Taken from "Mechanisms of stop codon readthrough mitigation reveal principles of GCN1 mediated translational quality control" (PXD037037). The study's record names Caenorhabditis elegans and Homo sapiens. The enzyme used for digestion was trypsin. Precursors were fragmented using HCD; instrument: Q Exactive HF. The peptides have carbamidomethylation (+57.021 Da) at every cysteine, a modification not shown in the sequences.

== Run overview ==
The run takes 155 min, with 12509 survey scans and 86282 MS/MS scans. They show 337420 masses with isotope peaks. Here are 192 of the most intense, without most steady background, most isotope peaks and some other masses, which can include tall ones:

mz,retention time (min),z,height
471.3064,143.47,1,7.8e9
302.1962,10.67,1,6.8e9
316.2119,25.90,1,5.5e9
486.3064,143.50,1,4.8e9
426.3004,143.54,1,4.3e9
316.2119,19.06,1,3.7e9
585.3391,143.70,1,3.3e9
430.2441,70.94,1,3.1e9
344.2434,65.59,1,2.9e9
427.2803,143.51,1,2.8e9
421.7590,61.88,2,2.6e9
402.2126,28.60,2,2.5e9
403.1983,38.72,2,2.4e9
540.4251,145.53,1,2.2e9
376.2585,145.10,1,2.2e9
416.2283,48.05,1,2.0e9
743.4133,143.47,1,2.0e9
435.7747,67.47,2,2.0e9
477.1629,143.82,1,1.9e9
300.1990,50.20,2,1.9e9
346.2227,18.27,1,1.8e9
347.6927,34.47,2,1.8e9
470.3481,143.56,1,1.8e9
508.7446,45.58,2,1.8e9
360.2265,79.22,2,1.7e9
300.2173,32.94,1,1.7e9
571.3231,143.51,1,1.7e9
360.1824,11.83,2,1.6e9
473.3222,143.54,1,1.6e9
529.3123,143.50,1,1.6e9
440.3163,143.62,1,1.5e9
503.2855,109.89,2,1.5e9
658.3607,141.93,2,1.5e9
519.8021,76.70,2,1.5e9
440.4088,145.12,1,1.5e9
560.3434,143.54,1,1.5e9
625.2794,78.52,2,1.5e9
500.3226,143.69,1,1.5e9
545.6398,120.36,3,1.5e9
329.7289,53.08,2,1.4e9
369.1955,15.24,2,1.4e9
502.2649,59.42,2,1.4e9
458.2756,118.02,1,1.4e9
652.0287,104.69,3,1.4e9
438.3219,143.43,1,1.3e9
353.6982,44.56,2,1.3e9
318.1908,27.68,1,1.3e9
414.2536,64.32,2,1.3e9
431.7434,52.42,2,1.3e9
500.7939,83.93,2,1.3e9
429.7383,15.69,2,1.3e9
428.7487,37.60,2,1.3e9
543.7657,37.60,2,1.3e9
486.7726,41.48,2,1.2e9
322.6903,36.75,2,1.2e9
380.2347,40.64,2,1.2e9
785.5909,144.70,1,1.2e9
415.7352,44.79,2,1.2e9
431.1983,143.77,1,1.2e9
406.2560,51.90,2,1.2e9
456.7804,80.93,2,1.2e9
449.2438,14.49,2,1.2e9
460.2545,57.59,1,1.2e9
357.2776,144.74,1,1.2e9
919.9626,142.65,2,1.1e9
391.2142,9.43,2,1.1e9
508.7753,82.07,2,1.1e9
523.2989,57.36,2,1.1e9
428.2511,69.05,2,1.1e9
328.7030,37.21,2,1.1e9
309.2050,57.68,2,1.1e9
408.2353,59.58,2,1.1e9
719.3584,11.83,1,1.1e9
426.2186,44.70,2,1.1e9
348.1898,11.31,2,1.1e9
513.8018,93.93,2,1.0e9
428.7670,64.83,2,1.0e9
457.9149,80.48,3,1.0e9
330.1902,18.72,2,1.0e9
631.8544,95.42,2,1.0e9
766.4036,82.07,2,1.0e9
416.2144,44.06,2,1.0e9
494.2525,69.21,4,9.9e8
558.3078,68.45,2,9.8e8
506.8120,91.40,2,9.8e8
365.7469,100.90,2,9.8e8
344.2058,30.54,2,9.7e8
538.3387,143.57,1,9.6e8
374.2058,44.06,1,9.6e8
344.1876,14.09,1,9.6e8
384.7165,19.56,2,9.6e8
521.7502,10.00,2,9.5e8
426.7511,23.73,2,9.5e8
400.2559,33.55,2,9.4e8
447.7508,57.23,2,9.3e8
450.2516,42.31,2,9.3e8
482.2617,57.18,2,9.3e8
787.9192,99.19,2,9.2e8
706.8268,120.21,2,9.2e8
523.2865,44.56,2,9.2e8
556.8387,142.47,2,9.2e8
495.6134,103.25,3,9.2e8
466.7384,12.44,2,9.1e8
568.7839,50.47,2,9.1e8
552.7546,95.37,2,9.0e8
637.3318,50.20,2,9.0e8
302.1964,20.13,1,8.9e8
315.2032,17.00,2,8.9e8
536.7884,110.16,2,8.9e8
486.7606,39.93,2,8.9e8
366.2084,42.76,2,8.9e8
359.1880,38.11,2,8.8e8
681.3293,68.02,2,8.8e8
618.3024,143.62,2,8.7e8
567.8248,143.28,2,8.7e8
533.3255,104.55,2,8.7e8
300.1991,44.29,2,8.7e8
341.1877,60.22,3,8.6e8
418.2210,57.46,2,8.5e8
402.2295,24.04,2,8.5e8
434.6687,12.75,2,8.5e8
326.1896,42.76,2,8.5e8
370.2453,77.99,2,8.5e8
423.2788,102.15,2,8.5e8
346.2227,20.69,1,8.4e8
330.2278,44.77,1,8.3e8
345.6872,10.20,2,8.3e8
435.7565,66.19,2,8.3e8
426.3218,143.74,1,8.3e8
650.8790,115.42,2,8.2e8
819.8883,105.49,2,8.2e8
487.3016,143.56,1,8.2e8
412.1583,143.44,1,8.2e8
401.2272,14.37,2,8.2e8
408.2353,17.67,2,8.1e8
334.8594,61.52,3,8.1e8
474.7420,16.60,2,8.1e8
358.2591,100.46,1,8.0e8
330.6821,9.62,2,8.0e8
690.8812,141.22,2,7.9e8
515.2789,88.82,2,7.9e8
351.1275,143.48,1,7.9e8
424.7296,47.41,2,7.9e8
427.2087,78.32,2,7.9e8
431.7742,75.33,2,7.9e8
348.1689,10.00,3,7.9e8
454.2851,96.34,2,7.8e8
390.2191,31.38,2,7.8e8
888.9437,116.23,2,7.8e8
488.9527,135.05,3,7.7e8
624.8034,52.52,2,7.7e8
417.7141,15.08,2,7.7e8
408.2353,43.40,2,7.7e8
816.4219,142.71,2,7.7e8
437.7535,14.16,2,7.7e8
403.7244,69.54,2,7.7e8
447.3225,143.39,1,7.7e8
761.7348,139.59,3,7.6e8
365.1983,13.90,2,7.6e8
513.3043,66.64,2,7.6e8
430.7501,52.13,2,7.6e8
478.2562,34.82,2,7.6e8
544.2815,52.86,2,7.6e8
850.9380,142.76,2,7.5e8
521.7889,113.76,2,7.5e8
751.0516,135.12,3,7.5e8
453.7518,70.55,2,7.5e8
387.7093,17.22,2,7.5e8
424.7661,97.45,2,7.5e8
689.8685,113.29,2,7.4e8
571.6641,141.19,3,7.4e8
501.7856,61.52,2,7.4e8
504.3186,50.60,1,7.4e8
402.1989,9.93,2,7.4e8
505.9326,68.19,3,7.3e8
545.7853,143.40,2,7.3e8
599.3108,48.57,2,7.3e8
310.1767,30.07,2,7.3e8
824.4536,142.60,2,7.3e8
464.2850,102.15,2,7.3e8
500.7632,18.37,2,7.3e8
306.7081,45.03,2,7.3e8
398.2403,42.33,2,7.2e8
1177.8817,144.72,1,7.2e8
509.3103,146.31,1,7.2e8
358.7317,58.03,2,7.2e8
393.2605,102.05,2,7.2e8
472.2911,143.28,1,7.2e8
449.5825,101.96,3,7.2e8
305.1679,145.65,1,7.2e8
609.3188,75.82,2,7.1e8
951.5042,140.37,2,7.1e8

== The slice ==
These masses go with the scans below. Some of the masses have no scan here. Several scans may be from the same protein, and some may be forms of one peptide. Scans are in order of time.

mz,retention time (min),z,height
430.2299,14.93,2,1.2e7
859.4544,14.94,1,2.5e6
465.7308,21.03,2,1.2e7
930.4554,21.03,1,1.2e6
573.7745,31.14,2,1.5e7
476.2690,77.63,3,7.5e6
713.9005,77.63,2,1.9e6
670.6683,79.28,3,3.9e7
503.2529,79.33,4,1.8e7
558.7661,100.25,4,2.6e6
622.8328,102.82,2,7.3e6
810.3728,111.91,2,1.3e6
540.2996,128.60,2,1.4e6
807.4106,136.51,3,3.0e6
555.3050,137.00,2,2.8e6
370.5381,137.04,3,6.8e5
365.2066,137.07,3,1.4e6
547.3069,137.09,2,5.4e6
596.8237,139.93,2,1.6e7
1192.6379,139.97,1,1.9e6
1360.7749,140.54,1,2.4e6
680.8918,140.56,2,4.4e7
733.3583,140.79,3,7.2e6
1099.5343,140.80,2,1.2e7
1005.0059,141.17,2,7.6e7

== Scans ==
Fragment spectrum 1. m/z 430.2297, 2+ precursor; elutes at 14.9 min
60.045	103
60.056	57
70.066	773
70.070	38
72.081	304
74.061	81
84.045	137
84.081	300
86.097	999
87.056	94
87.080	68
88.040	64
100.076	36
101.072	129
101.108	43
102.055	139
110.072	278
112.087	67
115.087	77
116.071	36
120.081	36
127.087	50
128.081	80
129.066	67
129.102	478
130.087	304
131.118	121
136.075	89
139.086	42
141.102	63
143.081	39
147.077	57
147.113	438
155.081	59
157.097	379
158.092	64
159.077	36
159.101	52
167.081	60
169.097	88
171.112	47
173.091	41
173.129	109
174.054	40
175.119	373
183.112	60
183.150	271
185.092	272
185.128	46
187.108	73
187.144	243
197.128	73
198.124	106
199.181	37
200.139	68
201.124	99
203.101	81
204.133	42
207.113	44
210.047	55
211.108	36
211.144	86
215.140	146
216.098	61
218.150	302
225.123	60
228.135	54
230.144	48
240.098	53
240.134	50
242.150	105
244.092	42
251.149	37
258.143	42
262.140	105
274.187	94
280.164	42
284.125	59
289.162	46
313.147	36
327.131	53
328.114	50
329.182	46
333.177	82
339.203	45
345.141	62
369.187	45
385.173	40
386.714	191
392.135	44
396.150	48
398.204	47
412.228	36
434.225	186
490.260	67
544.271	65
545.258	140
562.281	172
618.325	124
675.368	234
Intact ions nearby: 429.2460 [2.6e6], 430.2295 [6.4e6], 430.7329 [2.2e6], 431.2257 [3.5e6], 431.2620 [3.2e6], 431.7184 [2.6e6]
Interpreted peaks: [(147.113, "y1"), (218.150, "y2"), (434.225, "y4"), (562.281, "y5"), (675.368, "y6"), (386.714, "y7(2+)"), (185.092, "b2"), (129.102, "y1-H2O"), (130.087, "y1-NH3"), (200.139, "y2-H2O"), (201.124, "y2-NH3"), (329.182, "y3-H2O"), (544.271, "y5-H2O"), (545.258, "y5-NH3"), (167.081, "b2-H2O"), (280.164, "b3-H2O"), (60.045, "a1"), (157.097, "a2"), (183.150, "int. PI-CO"), (211.144, "int. PI"), (216.098, "int. QS"), (242.150, "int. IQ"), (327.131, "int. QSE-H2O"), (339.203, "int. PIQ"), (345.141, "int. QSE"), (70.066, "immonium P"), (84.045, "immonium E-H2O"), (84.081, "immonium K-NH3"), (86.097, "immonium L/I"), (101.072, "immonium Q"), (101.108, "immonium K"), (102.055, "immonium E")]
Sequences that fit:
* SPIQSEAK	99%

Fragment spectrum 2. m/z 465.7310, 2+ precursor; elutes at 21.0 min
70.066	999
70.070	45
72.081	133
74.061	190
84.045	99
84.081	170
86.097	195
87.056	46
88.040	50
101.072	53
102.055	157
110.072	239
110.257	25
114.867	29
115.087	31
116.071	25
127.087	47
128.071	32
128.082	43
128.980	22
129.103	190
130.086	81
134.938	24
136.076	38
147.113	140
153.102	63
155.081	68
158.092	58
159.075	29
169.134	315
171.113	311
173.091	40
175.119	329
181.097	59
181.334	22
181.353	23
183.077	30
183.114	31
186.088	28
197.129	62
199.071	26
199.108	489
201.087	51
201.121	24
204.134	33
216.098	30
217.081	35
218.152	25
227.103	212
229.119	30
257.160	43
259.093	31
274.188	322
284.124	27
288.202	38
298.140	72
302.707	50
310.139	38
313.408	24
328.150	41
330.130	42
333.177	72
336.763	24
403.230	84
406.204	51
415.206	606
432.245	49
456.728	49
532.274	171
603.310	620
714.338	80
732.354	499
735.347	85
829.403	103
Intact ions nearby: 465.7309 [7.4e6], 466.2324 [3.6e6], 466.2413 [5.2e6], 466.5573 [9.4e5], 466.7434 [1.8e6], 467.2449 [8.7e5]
Interpreted peaks: [(175.119, "y1"), (274.188, "y2"), (403.230, "y3"), (532.274, "y4"), (603.310, "y5"), (732.354, "y6"), (829.403, "y7"), (415.206, "y7(2+)"), (199.108, "b2"), (328.150, "b3"), (158.092, "y1-NH3"), (257.160, "y2-NH3"), (714.338, "y6-H2O"), (406.204, "y7-H2O(2+)"), (181.097, "b2-H2O"), (310.139, "b3-H2O"), (74.061, "a1"), (171.113, "a2"), (456.728, "parent-H2O(2+)"), (173.091, "int. EA-CO"), (183.077, "int. EA-H2O"), (201.087, "int. EA"), (227.103, "int. PE"), (229.119, "int. EV"), (259.093, "int. EE"), (298.140, "int. PEA"), (330.130, "int. EAE"), (70.066, "immonium P"), (72.081, "immonium V"), (84.045, "immonium E-H2O"), (102.055, "immonium E")]
Sequences that fit:
* TPEAEEVR	99%

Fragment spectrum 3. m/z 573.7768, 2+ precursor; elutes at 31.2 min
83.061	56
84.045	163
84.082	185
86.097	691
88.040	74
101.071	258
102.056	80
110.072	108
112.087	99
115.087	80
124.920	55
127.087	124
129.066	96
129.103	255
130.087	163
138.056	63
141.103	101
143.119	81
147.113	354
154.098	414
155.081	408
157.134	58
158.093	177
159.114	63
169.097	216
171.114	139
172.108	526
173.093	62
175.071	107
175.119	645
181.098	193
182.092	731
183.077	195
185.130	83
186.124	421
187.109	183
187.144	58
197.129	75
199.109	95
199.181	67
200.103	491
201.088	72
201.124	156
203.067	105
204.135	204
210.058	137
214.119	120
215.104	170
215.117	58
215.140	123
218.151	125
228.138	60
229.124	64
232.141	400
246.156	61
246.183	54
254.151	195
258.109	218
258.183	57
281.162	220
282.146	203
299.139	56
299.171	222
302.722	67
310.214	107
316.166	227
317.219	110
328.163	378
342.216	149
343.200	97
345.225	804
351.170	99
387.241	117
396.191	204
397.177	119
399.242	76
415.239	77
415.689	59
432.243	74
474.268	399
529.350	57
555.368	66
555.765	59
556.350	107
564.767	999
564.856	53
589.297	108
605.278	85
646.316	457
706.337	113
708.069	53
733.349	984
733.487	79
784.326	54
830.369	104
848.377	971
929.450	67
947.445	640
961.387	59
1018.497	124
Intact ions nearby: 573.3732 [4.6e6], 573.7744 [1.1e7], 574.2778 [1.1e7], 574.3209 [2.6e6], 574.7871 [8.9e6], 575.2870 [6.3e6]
Interpreted peaks: [(175.119, "y1"), (232.141, "y2"), (345.225, "y3"), (474.268, "y4"), (589.297, "y5"), (646.316, "y6"), (733.349, "y7"), (848.377, "y8"), (947.445, "y9"), (200.103, "b2"), (299.171, "b3"), (158.093, "y1-NH3"), (215.117, "y2-NH3"), (830.369, "y8-H2O"), (415.689, "y8-H2O(2+)"), (182.092, "b2-H2O"), (183.077, "b2-NH3"), (281.162, "b3-H2O"), (282.146, "b3-NH3"), (396.191, "b4-H2O"), (397.177, "b4-NH3"), (101.071, "a1"), (172.108, "a2"), (564.767, "parent-H2O(2+)"), (143.119, "int. AV-CO"), (171.114, "int. AV"), (175.071, "int. DS-CO"), (187.109, "int. VD-CO"), (203.067, "int. DS"), (215.104, "int. VD"), (84.045, "immonium E-H2O"), (86.097, "immonium L/I"), (88.040, "immonium D"), (102.056, "immonium E"), (112.087, "immonium R-NH3")]
Sequences that fit:
* QAVDSGDEIGR	99%

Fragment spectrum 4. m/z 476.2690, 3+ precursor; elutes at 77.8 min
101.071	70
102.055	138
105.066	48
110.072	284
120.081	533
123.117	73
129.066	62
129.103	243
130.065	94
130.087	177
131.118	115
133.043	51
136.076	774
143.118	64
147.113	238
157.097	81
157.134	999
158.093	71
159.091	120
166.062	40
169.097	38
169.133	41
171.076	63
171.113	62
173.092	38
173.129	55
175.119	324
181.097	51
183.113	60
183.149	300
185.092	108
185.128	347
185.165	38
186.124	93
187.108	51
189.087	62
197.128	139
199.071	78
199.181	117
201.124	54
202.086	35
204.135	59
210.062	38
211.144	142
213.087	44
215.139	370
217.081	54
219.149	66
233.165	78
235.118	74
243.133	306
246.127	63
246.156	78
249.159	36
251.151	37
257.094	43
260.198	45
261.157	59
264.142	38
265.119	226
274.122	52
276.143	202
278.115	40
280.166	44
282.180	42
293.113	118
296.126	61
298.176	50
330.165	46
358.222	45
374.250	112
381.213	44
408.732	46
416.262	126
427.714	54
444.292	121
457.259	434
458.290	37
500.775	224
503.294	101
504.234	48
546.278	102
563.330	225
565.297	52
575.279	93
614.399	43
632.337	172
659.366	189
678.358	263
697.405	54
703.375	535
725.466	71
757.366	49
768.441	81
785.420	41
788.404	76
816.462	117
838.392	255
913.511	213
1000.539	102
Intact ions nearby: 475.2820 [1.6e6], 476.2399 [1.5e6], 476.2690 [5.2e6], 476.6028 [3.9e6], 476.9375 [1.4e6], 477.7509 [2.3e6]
Interpreted peaks: [(147.113, "y1"), (374.250, "y3"), (503.294, "y4"), (632.337, "y5"), (703.375, "y6"), (816.462, "y7"), (408.732, "y7(2+)"), (913.511, "y8"), (457.259, "y8(2+)"), (1000.539, "y9"), (500.775, "y9(2+)"), (565.297, "y10(2+)"), (185.128, "b2"), (129.103, "y1-H2O"), (130.087, "y1-NH3"), (157.134, "a2"), (280.166, "int. SPI-H2O"), (282.180, "int. PIA"), (298.176, "int. SPI"), (330.165, "int. LES"), (102.055, "immonium E")]
Sequences that fit:
* ALLESPIAEEARK	99%

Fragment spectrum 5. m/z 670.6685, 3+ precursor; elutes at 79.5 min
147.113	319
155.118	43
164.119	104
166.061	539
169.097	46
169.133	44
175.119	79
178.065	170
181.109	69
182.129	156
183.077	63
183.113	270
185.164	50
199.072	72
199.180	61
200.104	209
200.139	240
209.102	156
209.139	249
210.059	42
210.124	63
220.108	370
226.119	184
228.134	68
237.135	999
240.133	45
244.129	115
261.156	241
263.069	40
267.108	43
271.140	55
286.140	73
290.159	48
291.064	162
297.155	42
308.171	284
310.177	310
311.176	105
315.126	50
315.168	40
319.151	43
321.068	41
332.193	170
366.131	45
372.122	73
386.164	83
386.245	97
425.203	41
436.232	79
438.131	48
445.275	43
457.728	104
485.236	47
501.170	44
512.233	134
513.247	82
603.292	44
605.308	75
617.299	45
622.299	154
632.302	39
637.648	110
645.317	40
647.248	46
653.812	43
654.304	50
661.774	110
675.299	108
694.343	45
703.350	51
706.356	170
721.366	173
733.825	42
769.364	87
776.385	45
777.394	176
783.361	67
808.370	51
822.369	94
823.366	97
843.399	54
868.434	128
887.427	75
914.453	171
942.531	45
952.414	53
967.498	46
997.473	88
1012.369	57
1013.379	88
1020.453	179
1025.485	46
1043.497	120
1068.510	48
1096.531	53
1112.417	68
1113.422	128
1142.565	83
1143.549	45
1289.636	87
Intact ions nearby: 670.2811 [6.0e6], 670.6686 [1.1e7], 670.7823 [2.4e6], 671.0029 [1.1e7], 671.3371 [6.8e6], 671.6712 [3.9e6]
Interpreted peaks: [(147.113, "y1"), (261.156, "y2"), (332.193, "y3"), (445.275, "y4"), (605.308, "y5"), (706.356, "y6"), (777.394, "y7"), (914.453, "y8"), (457.728, "y8(2+)"), (1043.497, "y9"), (1142.565, "y10"), (1289.636, "y11"), (645.317, "y11(2+)"), (887.427, "y16(2+)"), (637.648, "y17(3+)"), (237.135, "b2"), (308.171, "b3"), (436.232, "b4"), (622.299, "b6"), (721.366, "b7"), (868.434, "b8"), (967.498, "b9"), (1096.531, "b10"), (617.299, "b11(2+)"), (703.350, "b13(2+)"), (783.361, "b14(2+)"), (244.129, "y2-NH3"), (315.168, "y3-NH3"), (1025.485, "y9-H2O"), (513.247, "y9-H2O(2+)"), (843.399, "y15-NH3(2+)"), (290.159, "b3-H2O"), (694.343, "b13-H2O(2+)"), (209.139, "a2"), (181.109, "int. HA-CO"), (200.104, "int. AQ"), (209.102, "int. HA"), (267.108, "int. EH"), (271.140, "int. AQA"), (286.140, "int. ADV")]
Sequences that fit:
* VHAQADVFVEHATCIANK	99%

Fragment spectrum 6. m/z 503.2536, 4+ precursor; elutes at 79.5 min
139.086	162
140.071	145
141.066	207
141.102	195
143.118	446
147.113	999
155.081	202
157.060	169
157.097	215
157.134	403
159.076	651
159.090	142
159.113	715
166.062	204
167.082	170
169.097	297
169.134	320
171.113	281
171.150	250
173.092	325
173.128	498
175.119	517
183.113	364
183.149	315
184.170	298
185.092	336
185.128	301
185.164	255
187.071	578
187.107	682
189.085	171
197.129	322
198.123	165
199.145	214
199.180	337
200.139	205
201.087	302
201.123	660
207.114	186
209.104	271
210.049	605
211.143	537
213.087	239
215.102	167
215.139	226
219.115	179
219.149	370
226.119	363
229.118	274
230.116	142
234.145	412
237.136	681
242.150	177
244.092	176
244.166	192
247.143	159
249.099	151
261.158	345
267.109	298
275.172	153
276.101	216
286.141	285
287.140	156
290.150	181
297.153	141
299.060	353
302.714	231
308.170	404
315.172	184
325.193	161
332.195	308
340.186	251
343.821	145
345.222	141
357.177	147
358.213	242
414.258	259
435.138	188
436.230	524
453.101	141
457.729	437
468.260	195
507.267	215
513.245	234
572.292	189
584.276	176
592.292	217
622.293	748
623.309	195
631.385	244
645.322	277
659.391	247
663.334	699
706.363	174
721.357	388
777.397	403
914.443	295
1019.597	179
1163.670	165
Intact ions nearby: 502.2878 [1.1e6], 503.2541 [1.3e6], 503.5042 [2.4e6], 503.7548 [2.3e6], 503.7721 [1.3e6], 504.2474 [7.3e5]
Same neutral mass as scan 5, at another charge and at about the same time. Recurring here: that scan's y1, y2, y3, y6, y7, y8, y8(2+) and y11(2+).
Interpreted peaks: [(147.113, "y1"), (261.158, "y2"), (332.195, "y3"), (706.363, "y6"), (777.397, "y7"), (914.443, "y8"), (457.729, "y8(2+)"), (645.322, "y11(2+)"), (237.136, "b2"), (308.170, "b3"), (436.230, "b4"), (507.267, "b5"), (622.293, "b6"), (721.357, "b7"), (315.172, "y3-NH3"), (513.245, "y9-H2O(2+)"), (286.141, "int. ADV")]
Sequences that fit:
* VHAQADVFVEHATCIANK	99%

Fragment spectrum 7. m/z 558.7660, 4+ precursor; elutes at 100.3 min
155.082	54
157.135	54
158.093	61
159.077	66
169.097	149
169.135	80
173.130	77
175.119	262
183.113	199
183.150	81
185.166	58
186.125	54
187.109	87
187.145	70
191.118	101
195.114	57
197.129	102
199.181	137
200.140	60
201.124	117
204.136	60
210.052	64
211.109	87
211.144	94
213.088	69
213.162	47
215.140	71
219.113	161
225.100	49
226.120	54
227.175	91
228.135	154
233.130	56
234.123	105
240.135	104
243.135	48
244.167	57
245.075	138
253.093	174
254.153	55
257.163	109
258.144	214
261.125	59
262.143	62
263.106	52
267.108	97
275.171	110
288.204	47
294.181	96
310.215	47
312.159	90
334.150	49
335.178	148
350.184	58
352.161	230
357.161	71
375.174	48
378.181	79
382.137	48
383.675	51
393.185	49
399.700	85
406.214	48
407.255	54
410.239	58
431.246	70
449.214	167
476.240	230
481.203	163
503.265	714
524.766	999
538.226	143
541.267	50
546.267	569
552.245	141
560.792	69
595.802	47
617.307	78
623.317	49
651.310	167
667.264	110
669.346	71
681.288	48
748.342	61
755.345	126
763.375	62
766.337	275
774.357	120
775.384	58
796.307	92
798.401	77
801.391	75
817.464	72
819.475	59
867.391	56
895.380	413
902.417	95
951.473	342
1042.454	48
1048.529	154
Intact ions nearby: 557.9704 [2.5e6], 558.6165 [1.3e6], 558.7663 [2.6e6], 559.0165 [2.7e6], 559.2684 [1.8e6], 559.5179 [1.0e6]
Interpreted peaks: [(275.171, "y2"), (406.214, "y3"), (503.265, "y4"), (755.345, "y6"), (378.181, "y6(2+)"), (951.473, "y8"), (476.240, "y8(2+)"), (1048.529, "y9"), (524.766, "y9(2+)"), (350.184, "y9(3+)"), (595.802, "y11(2+)"), (669.346, "y12(2+)"), (352.161, "b3"), (481.203, "b4"), (538.226, "b5"), (651.310, "b6"), (766.337, "b7"), (383.675, "b7(2+)"), (895.380, "b8"), (1042.454, "b9"), (257.163, "y2-H2O"), (258.144, "y2-NH3"), (334.150, "b3-H2O"), (187.109, "a2"), (623.317, "a6"), (867.391, "a8"), (169.097, "int. AP"), (169.135, "int. PV-CO"), (191.118, "int. FA-CO"), (195.114, "int. PP"), (197.129, "int. PV"), (213.088, "int. DP"), (219.113, "int. FA"), (225.100, "int. DH-CO"), (240.135, "int. AAP"), (245.075, "int. DE"), (253.093, "int. DH"), (267.108, "int. HE"), (294.181, "int. PPV"), (357.161, "int. PMQ"), (382.137, "int. DHE"), (449.214, "int. PVHD"), (546.267, "int. PPVHD")]
Sequences that fit:
* VDHEGLDEFAAPPVHDPMQK	99%

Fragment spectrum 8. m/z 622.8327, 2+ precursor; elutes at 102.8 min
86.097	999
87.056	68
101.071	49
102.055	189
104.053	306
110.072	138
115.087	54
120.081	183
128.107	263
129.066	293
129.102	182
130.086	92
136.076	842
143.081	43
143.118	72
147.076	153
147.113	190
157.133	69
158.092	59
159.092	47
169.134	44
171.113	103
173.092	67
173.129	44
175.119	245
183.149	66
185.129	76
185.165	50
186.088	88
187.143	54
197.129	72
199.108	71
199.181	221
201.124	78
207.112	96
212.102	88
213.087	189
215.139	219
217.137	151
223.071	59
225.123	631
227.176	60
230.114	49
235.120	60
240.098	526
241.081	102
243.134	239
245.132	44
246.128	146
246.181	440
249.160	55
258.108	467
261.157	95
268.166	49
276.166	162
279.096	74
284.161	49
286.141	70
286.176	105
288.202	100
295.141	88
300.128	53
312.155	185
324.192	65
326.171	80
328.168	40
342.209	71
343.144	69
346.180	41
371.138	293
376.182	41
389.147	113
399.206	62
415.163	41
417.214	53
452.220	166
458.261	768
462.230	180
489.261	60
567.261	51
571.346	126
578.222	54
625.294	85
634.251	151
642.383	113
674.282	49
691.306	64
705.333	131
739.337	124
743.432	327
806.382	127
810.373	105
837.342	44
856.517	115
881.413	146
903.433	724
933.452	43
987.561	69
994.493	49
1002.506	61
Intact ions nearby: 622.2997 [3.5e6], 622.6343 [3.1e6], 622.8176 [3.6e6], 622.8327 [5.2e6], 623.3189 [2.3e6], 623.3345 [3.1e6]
Interpreted peaks: [(147.113, "y1"), (246.181, "y2"), (458.261, "y4"), (571.346, "y5"), (286.176, "y5(2+)"), (642.383, "y6"), (743.432, "y7"), (856.517, "y8"), (987.561, "y9"), (258.108, "b2"), (389.147, "b3"), (129.102, "y1-H2O"), (130.086, "y1-NH3"), (240.098, "b2-H2O"), (241.081, "b2-NH3"), (371.138, "b3-H2O"), (102.055, "a1"), (230.114, "a2"), (312.155, "int. PDV"), (326.171, "int. LPD"), (328.168, "int. MIT-H2O"), (346.180, "int. MIT"), (417.214, "int. MITA"), (86.097, "immonium L/I"), (101.071, "immonium Q"), (104.053, "immonium M")]
Sequences that fit:
* EQMITALPDVK	99%

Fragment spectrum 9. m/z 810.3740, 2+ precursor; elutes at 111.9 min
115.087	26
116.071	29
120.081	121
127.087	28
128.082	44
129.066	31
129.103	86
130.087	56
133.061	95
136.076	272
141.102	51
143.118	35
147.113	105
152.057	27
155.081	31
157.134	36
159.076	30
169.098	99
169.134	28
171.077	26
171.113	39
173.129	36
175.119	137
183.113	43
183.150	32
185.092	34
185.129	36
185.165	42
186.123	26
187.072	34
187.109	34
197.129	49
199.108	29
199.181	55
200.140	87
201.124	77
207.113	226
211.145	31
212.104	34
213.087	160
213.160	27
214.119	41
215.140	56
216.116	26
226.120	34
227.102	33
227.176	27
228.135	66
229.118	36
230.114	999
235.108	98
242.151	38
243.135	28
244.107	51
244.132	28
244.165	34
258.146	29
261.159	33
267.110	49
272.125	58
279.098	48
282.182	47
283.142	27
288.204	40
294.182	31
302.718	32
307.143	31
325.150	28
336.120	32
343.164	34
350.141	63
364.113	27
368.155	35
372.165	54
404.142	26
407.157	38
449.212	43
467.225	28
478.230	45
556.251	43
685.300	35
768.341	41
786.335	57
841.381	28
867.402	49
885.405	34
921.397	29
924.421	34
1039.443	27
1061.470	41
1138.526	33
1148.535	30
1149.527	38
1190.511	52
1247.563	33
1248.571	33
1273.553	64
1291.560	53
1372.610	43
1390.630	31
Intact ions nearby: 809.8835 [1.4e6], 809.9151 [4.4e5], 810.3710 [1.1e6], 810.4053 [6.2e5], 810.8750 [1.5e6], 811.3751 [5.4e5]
Interpreted peaks: [(133.061, "y1"), (230.114, "y2"), (235.108, "b2"), (407.157, "b4"), (924.421, "b9"), (1061.470, "b10"), (1190.511, "b11"), (1291.560, "b12"), (1390.630, "b13"), (212.104, "y2-H2O"), (213.087, "y2-NH3"), (1273.553, "b12-H2O"), (1372.610, "b13-H2O"), (207.113, "a2"), (169.134, "int. VP-CO"), (173.129, "int. TV-CO"), (183.113, "int. TV-H2O"), (197.129, "int. VP"), (201.124, "int. TV"), (214.119, "int. GVG"), (267.110, "int. HE"), (272.125, "int. DGV"), (279.098, "int. YD"), (336.120, "int. YDG"), (368.155, "int. HET"), (467.225, "int. VHET"), (120.081, "immonium F"), (136.076, "immonium Y")]
Sequences that fit:
* AYDGVGDFVHETVPN	99%

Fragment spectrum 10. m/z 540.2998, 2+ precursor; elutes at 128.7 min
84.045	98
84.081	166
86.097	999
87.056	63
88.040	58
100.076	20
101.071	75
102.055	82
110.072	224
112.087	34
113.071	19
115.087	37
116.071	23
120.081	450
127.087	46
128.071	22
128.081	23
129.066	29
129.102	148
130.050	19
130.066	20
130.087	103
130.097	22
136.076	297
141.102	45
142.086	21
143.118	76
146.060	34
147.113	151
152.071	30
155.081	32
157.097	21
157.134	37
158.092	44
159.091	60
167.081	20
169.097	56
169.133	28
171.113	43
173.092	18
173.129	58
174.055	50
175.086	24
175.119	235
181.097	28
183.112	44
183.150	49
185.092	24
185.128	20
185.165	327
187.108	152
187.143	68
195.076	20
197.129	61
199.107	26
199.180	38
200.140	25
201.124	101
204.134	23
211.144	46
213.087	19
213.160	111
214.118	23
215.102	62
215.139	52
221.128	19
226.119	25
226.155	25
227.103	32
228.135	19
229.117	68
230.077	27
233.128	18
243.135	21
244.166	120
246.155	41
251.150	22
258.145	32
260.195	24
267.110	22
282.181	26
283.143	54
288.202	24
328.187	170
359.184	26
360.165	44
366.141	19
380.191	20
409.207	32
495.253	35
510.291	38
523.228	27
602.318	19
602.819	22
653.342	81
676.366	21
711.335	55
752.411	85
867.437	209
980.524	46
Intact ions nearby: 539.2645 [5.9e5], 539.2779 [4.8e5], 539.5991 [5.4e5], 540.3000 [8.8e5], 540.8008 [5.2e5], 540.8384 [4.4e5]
Interpreted peaks: [(175.119, "y1"), (653.342, "y4"), (752.411, "y5"), (867.437, "y6"), (980.524, "y7"), (213.160, "b2"), (328.187, "b3"), (158.092, "y1-NH3"), (359.184, "y2-H2O"), (360.165, "y2-NH3"), (523.228, "y3-NH3"), (185.165, "a2"), (86.097, "immonium L/I"), (88.040, "immonium D"), (112.087, "immonium R-NH3"), (136.076, "immonium Y"), (159.091, "immonium W")]
Sequences that fit:
* VLDVIYW[+15.9949]R	75%

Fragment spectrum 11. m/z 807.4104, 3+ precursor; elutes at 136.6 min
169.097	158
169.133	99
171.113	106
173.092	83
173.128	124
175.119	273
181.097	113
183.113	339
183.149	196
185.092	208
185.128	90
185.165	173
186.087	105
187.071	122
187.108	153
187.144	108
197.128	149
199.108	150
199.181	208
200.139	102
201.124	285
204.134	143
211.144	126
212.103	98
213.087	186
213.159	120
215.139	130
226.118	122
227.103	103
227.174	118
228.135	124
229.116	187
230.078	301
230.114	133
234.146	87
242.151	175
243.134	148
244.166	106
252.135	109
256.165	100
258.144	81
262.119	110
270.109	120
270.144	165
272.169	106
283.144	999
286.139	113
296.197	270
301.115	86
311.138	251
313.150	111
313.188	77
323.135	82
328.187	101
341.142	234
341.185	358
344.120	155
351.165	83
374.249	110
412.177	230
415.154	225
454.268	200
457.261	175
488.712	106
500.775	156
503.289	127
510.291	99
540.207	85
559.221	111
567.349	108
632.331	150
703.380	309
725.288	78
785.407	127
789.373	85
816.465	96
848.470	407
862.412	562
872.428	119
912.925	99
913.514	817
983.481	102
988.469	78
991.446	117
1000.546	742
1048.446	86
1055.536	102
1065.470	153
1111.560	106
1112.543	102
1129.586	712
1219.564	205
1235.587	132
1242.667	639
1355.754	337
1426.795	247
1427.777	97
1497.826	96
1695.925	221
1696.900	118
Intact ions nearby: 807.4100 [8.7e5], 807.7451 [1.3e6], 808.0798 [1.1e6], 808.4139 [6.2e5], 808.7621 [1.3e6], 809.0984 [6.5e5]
Relative to scan 4, the neutral mass is about 993.42 Da heavier. Shared peaks include that scan's y4, y5, y6, y7, y8, y8(2+), y9 and y9(2+).
Interpreted peaks: [(374.249, "y3"), (503.289, "y4"), (632.331, "y5"), (703.380, "y6"), (816.465, "y7"), (913.514, "y8"), (457.261, "y8(2+)"), (1000.546, "y9"), (500.775, "y9(2+)"), (1129.586, "y10"), (1242.667, "y11"), (1355.754, "y12"), (1426.795, "y13"), (1497.826, "y14"), (1695.925, "y16"), (848.470, "y16(2+)"), (1055.536, "y20(2+)"), (311.138, "b2"), (540.207, "b4"), (725.288, "b6"), (1065.470, "b10"), (1111.560, "y10-H2O"), (1112.543, "y10-NH3"), (1048.446, "b10-NH3"), (283.144, "a2"), (252.135, "int. APT-H2O"), (256.165, "int. AAL"), (270.144, "int. APT"), (301.115, "int. DNA"), (341.185, "int. APTA"), (344.120, "int. NDN"), (415.154, "int. NDNA"), (454.268, "int. PTAAL"), (567.349, "int. PTAALL")]
Sequences that fit:
* YFNDNAPTAALLESPIAEEARK	99%

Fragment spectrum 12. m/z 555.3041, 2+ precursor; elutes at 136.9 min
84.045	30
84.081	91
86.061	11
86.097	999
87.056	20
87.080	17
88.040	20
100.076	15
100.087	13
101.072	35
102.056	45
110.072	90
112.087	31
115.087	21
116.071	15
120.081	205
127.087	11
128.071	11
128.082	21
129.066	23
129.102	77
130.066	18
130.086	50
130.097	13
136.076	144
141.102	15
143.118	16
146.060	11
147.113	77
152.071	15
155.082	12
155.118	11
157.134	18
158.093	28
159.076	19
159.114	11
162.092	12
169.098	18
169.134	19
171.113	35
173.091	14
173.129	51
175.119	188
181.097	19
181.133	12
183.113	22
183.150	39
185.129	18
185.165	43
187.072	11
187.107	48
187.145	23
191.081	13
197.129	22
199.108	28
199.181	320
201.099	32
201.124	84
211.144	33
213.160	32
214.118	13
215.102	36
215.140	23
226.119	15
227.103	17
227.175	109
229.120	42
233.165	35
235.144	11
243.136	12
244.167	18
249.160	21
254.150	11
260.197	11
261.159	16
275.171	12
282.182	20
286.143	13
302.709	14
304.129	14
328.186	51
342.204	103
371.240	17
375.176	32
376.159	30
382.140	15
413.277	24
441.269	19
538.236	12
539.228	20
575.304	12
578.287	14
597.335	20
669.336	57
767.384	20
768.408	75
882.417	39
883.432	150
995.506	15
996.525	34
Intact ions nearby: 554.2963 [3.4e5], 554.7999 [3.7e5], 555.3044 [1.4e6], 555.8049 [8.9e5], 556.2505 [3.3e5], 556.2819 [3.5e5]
Interpreted peaks: [(175.119, "y1"), (669.336, "y4"), (768.408, "y5"), (883.432, "y6"), (996.525, "y7"), (227.175, "b2"), (342.204, "b3"), (441.269, "b4"), (158.093, "y1-NH3"), (375.176, "y2-H2O"), (376.159, "y2-NH3"), (539.228, "y3-NH3"), (199.181, "a2"), (413.277, "a4"), (185.165, "int. VI-CO"), (187.107, "int. DV-CO"), (201.124, "int. LD-CO"), (213.160, "int. VI"), (215.102, "int. DV"), (229.120, "int. LD"), (328.186, "int. LDV"), (382.140, "int. YW[+31.9898]"), (86.097, "immonium L/I"), (88.040, "immonium D"), (112.087, "immonium R-NH3"), (136.076, "immonium Y")]
Sequences that fit:
* ILDVIYW[+31.9898]R	85%

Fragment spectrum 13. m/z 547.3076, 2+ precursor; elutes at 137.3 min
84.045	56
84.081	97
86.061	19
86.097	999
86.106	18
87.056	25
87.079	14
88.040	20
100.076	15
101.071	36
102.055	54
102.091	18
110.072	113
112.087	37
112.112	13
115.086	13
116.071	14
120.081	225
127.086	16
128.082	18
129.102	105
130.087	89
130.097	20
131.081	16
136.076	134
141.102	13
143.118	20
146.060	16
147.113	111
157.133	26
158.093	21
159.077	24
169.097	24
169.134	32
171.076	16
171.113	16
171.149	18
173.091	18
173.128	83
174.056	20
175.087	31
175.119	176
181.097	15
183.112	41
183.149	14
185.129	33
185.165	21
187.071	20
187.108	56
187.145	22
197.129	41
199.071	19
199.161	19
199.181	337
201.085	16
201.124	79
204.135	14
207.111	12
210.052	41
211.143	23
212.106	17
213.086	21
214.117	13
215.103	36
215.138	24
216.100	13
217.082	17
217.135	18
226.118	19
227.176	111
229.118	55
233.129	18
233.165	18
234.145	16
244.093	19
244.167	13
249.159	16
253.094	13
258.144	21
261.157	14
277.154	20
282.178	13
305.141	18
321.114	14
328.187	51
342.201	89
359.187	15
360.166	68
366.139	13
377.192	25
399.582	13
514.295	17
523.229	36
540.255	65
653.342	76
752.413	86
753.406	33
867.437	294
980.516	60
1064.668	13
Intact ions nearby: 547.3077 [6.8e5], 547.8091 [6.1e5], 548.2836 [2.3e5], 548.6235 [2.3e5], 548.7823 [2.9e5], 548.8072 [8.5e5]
Against scan 12, the neutral mass is about 15.99 Da lighter. Recurring here: that scan's b2, b3 and y1. Moved by the same mass: scan 12's y4 to 653.342, y5 to 752.413, y6 to 867.437, y7 to 980.516.
Interpreted peaks: [(175.119, "y1"), (377.192, "y2"), (540.255, "y3"), (653.342, "y4"), (752.413, "y5"), (867.437, "y6"), (980.516, "y7"), (227.176, "b2"), (342.201, "b3"), (158.093, "y1-NH3"), (360.166, "y2-NH3"), (523.229, "y3-NH3"), (199.181, "a2"), (187.108, "int. DV-CO"), (201.124, "int. LD-CO"), (215.103, "int. DV"), (229.118, "int. LD"), (249.159, "int. IY-CO"), (277.154, "int. IY"), (328.187, "int. LDV"), (86.097, "immonium L/I"), (88.040, "immonium D"), (112.087, "immonium R-NH3"), (136.076, "immonium Y")]
Sequences that fit:
* ILDVIYW[+15.9949]R	90%

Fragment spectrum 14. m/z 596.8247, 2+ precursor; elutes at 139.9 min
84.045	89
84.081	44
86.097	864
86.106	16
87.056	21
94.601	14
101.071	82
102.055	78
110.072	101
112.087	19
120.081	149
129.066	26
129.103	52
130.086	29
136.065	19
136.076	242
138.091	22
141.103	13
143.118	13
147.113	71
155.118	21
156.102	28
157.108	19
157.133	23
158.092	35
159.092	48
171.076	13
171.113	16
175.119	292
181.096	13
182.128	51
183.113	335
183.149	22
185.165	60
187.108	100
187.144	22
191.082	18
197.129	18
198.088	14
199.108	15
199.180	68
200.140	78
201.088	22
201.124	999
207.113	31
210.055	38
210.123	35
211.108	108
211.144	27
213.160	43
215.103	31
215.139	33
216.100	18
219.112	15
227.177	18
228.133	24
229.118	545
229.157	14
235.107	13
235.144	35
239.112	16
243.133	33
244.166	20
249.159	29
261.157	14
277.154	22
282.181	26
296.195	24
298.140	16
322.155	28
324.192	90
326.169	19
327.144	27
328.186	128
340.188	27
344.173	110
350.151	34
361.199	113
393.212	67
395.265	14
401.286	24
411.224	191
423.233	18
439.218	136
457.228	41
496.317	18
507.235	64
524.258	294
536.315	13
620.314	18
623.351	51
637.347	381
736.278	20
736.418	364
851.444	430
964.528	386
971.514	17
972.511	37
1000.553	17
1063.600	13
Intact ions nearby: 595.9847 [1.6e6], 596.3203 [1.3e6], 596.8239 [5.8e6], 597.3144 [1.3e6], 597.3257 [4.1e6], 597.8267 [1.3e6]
Interpreted peaks: [(175.119, "y1"), (361.199, "y2"), (524.258, "y3"), (637.347, "y4"), (736.418, "y5"), (851.444, "y6"), (964.528, "y7"), (1063.600, "y8"), (229.118, "b2"), (457.228, "b4"), (157.108, "y1-H2O"), (158.092, "y1-NH3"), (344.173, "y2-NH3"), (507.235, "y3-NH3"), (211.108, "b2-H2O"), (324.192, "b3-H2O"), (439.218, "b4-H2O"), (102.055, "a1"), (201.124, "a2"), (185.165, "int. VL-CO"), (187.108, "int. DV-CO"), (213.160, "int. VL"), (215.103, "int. DV"), (249.159, "int. IY-CO"), (277.154, "int. IY"), (322.155, "int. YW-CO"), (328.186, "int. VLD"), (350.151, "int. YW"), (84.045, "immonium E-H2O"), (86.097, "immonium L/I"), (112.087, "immonium R-NH3"), (136.076, "immonium Y"), (159.092, "immonium W")]
Sequences that fit:
* EVLDVIYWR	99%

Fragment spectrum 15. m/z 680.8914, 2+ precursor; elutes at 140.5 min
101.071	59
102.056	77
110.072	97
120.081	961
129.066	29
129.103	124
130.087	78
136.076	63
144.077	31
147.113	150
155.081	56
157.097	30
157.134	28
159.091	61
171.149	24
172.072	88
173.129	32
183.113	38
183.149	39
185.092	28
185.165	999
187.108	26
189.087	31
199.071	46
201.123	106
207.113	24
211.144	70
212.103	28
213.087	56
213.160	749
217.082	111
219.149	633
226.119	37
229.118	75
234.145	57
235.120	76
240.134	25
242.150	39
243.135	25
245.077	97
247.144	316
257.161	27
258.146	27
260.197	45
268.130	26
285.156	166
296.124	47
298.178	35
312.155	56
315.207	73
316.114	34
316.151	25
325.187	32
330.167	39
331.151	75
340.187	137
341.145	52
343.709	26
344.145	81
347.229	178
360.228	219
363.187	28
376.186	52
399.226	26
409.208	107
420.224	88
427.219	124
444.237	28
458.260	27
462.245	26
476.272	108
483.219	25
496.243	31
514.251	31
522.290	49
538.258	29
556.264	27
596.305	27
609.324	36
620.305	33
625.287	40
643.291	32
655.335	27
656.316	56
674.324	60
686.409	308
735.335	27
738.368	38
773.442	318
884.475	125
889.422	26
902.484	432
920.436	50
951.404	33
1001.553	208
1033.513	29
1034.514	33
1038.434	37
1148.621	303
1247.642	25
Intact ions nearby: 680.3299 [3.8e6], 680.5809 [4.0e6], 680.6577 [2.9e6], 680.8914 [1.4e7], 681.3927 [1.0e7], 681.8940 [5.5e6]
Interpreted peaks: [(147.113, "y1"), (260.197, "y2"), (347.229, "y3"), (476.272, "y4"), (686.409, "y6"), (343.709, "y6(2+)"), (773.442, "y7"), (902.484, "y8"), (1001.553, "y9"), (1148.621, "y10"), (213.160, "b2"), (360.228, "b3"), (129.103, "y1-H2O"), (130.087, "y1-NH3"), (458.260, "y4-H2O"), (884.475, "y8-H2O"), (185.165, "a2"), (157.097, "int. SP-CO"), (173.129, "int. SI-CO"), (183.113, "int. SI-H2O"), (183.149, "int. PL-CO"), (185.092, "int. SP"), (189.087, "int. ES-CO"), (199.071, "int. ES-H2O"), (201.123, "int. SI"), (211.144, "int. PL"), (217.082, "int. ES"), (219.149, "int. VF-CO"), (229.118, "int. VE"), (243.135, "int. LE"), (247.144, "int. VF"), (298.178, "int. SPL"), (312.155, "int. LES-H2O"), (316.151, "int. VES"), (330.167, "int. LES"), (340.187, "int. PLE"), (376.186, "int. FVE"), (427.219, "int. ESPL"), (102.056, "immonium E"), (120.081, "immonium F")]
Sequences that fit:
* LVFVESPLESIK	99%

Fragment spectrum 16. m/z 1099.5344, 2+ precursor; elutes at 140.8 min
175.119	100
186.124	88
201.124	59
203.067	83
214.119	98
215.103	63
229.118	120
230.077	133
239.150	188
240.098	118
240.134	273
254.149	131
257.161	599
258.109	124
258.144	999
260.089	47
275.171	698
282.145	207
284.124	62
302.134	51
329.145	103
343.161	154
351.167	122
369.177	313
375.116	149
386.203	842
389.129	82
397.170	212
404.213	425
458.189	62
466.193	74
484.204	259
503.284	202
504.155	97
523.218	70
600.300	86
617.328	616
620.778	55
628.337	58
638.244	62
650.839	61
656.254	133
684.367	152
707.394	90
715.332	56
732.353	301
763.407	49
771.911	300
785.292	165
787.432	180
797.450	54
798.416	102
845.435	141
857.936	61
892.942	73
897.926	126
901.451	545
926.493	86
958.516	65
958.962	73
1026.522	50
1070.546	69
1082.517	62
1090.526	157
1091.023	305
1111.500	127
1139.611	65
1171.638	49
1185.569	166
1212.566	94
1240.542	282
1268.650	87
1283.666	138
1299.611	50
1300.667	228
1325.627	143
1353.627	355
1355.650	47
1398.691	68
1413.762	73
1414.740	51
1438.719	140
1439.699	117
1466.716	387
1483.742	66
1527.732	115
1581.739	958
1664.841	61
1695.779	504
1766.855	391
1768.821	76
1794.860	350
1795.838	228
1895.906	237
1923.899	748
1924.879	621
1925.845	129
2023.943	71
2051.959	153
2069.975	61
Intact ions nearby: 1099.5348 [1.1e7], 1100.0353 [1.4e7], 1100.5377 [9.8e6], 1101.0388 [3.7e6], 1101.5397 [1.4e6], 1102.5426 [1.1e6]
Interpreted peaks: [(275.171, "y2"), (404.213, "y3"), (503.284, "y4"), (617.328, "y5"), (732.353, "y6"), (845.435, "y7"), (958.516, "y8"), (1300.667, "y11"), (650.839, "y11(2+)"), (1413.762, "y12"), (707.394, "y12(2+)"), (771.911, "y13(2+)"), (857.936, "y15(2+)"), (901.451, "y16(2+)"), (958.962, "y17(2+)"), (282.145, "b3"), (397.170, "b4"), (484.204, "b5"), (656.254, "b7"), (785.292, "b8"), (1111.500, "b11"), (1240.542, "b12"), (620.778, "b12(2+)"), (1353.627, "b13"), (1466.716, "b14"), (1581.739, "b15"), (1695.779, "b16"), (1794.860, "b17"), (897.926, "b17(2+)"), (1923.899, "b18"), (2051.959, "b19"), (257.161, "y2-H2O"), (258.144, "y2-NH3"), (386.203, "y3-H2O"), (600.300, "y5-NH3"), (715.332, "y6-NH3"), (1070.546, "y9-NH3"), (1283.666, "y11-NH3"), (763.407, "y13-NH3(2+)"), (892.942, "y16-NH3(2+)"), (2069.975, "y19-NH3"), (466.193, "b5-H2O"), (523.218, "b6-H2O"), (638.244, "b7-H2O"), (254.149, "a3"), (369.177, "a4"), (1325.627, "a13"), (1438.719, "a14"), (1766.855, "a17"), (1895.906, "a18"), (1090.526, "parent-H2O(2+)"), (1091.023, "parent-NH3(2+)"), (186.124, "int. NV-CO"), (201.124, "int. LD-CO"), (203.067, "int. DS"), (214.119, "int. NV"), (215.103, "int. VD"), (229.118, "int. LD"), (230.077, "int. DN"), (240.098, "int. EQ-H2O"), (258.109, "int. EQ"), (260.089, "int. DSG"), (284.124, "int. VDS-H2O"), (302.134, "int. VDS"), (329.145, "int. DNV"), (343.161, "int. LDN"), (375.116, "int. DSGD"), (389.129, "int. SGDE"), (458.189, "int. DNVE")]
Sequences that fit:
* [-17.0265]-QAVDSGDEIGRELLDNVEQK	99%

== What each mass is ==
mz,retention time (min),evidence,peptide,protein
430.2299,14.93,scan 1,SPIQSEAK,ppm-1.G
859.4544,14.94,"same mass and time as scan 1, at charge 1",SPIQSEAK,ppm-1.G
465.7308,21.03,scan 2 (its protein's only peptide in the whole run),TPEAEEVR,sel-11 (rests on one peptide)
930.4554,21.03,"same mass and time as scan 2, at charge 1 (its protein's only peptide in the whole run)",TPEAEEVR,sel-11 (rests on one peptide)
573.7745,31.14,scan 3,QAVDSGDEIGR,ret-1
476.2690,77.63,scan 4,ALLESPIAEEARK,ret-1
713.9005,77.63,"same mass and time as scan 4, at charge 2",ALLESPIAEEARK,ret-1
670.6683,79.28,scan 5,VHAQADVFVEHATCIANK,ret-1
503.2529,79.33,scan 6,VHAQADVFVEHATCIANK,ret-1
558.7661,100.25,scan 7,VDHEGLDEFAAPPVHDPMQK,ret-1
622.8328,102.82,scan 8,EQMITALPDVK,ppm-1.G
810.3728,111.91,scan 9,AYDGVGDFVHETVPN,ret-1
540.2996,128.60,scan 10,VLDVIYW[+15.9949]R (uncertain),"ret-1, if the peptide is right"
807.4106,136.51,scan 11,YFNDNAPTAALLESPIAEEARK,ret-1
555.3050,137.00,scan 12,ILDVIYW[+31.9898]R,a variant or close relative of ret-1
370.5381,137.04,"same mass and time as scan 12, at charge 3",ILDVIYW[+31.9898]R,a variant or close relative of ret-1
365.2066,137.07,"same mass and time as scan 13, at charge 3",ILDVIYW[+15.9949]R,a variant or close relative of ret-1
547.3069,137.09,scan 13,ILDVIYW[+15.9949]R,a variant or close relative of ret-1
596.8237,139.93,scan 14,EVLDVIYWR,a variant or close relative of ret-1
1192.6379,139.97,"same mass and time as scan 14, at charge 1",EVLDVIYWR,a variant or close relative of ret-1
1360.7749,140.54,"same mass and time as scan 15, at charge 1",LVFVESPLESIK,ret-1
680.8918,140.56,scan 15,LVFVESPLESIK,ret-1
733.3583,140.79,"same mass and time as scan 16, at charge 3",[-17.0265]-QAVDSGDEIGRELLDNVEQK,ret-1
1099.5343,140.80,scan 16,[-17.0265]-QAVDSGDEIGRELLDNVEQK,ret-1
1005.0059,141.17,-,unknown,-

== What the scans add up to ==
- Scans 1 and 8: 2 peptides of Protein phosphatase ppm-1.G (ppm-1.G, P49595). These scans cover residues 231-238 and 402-412 of its 491 residues.
- Scans 3, 4, 5, 6, 7, 9, 11, 12, 13, 14, 15 and 16: 10 peptides of Reticulon-like protein (ret-1, G5EDI2) or of its close relatives. Scan 10 may belong here too.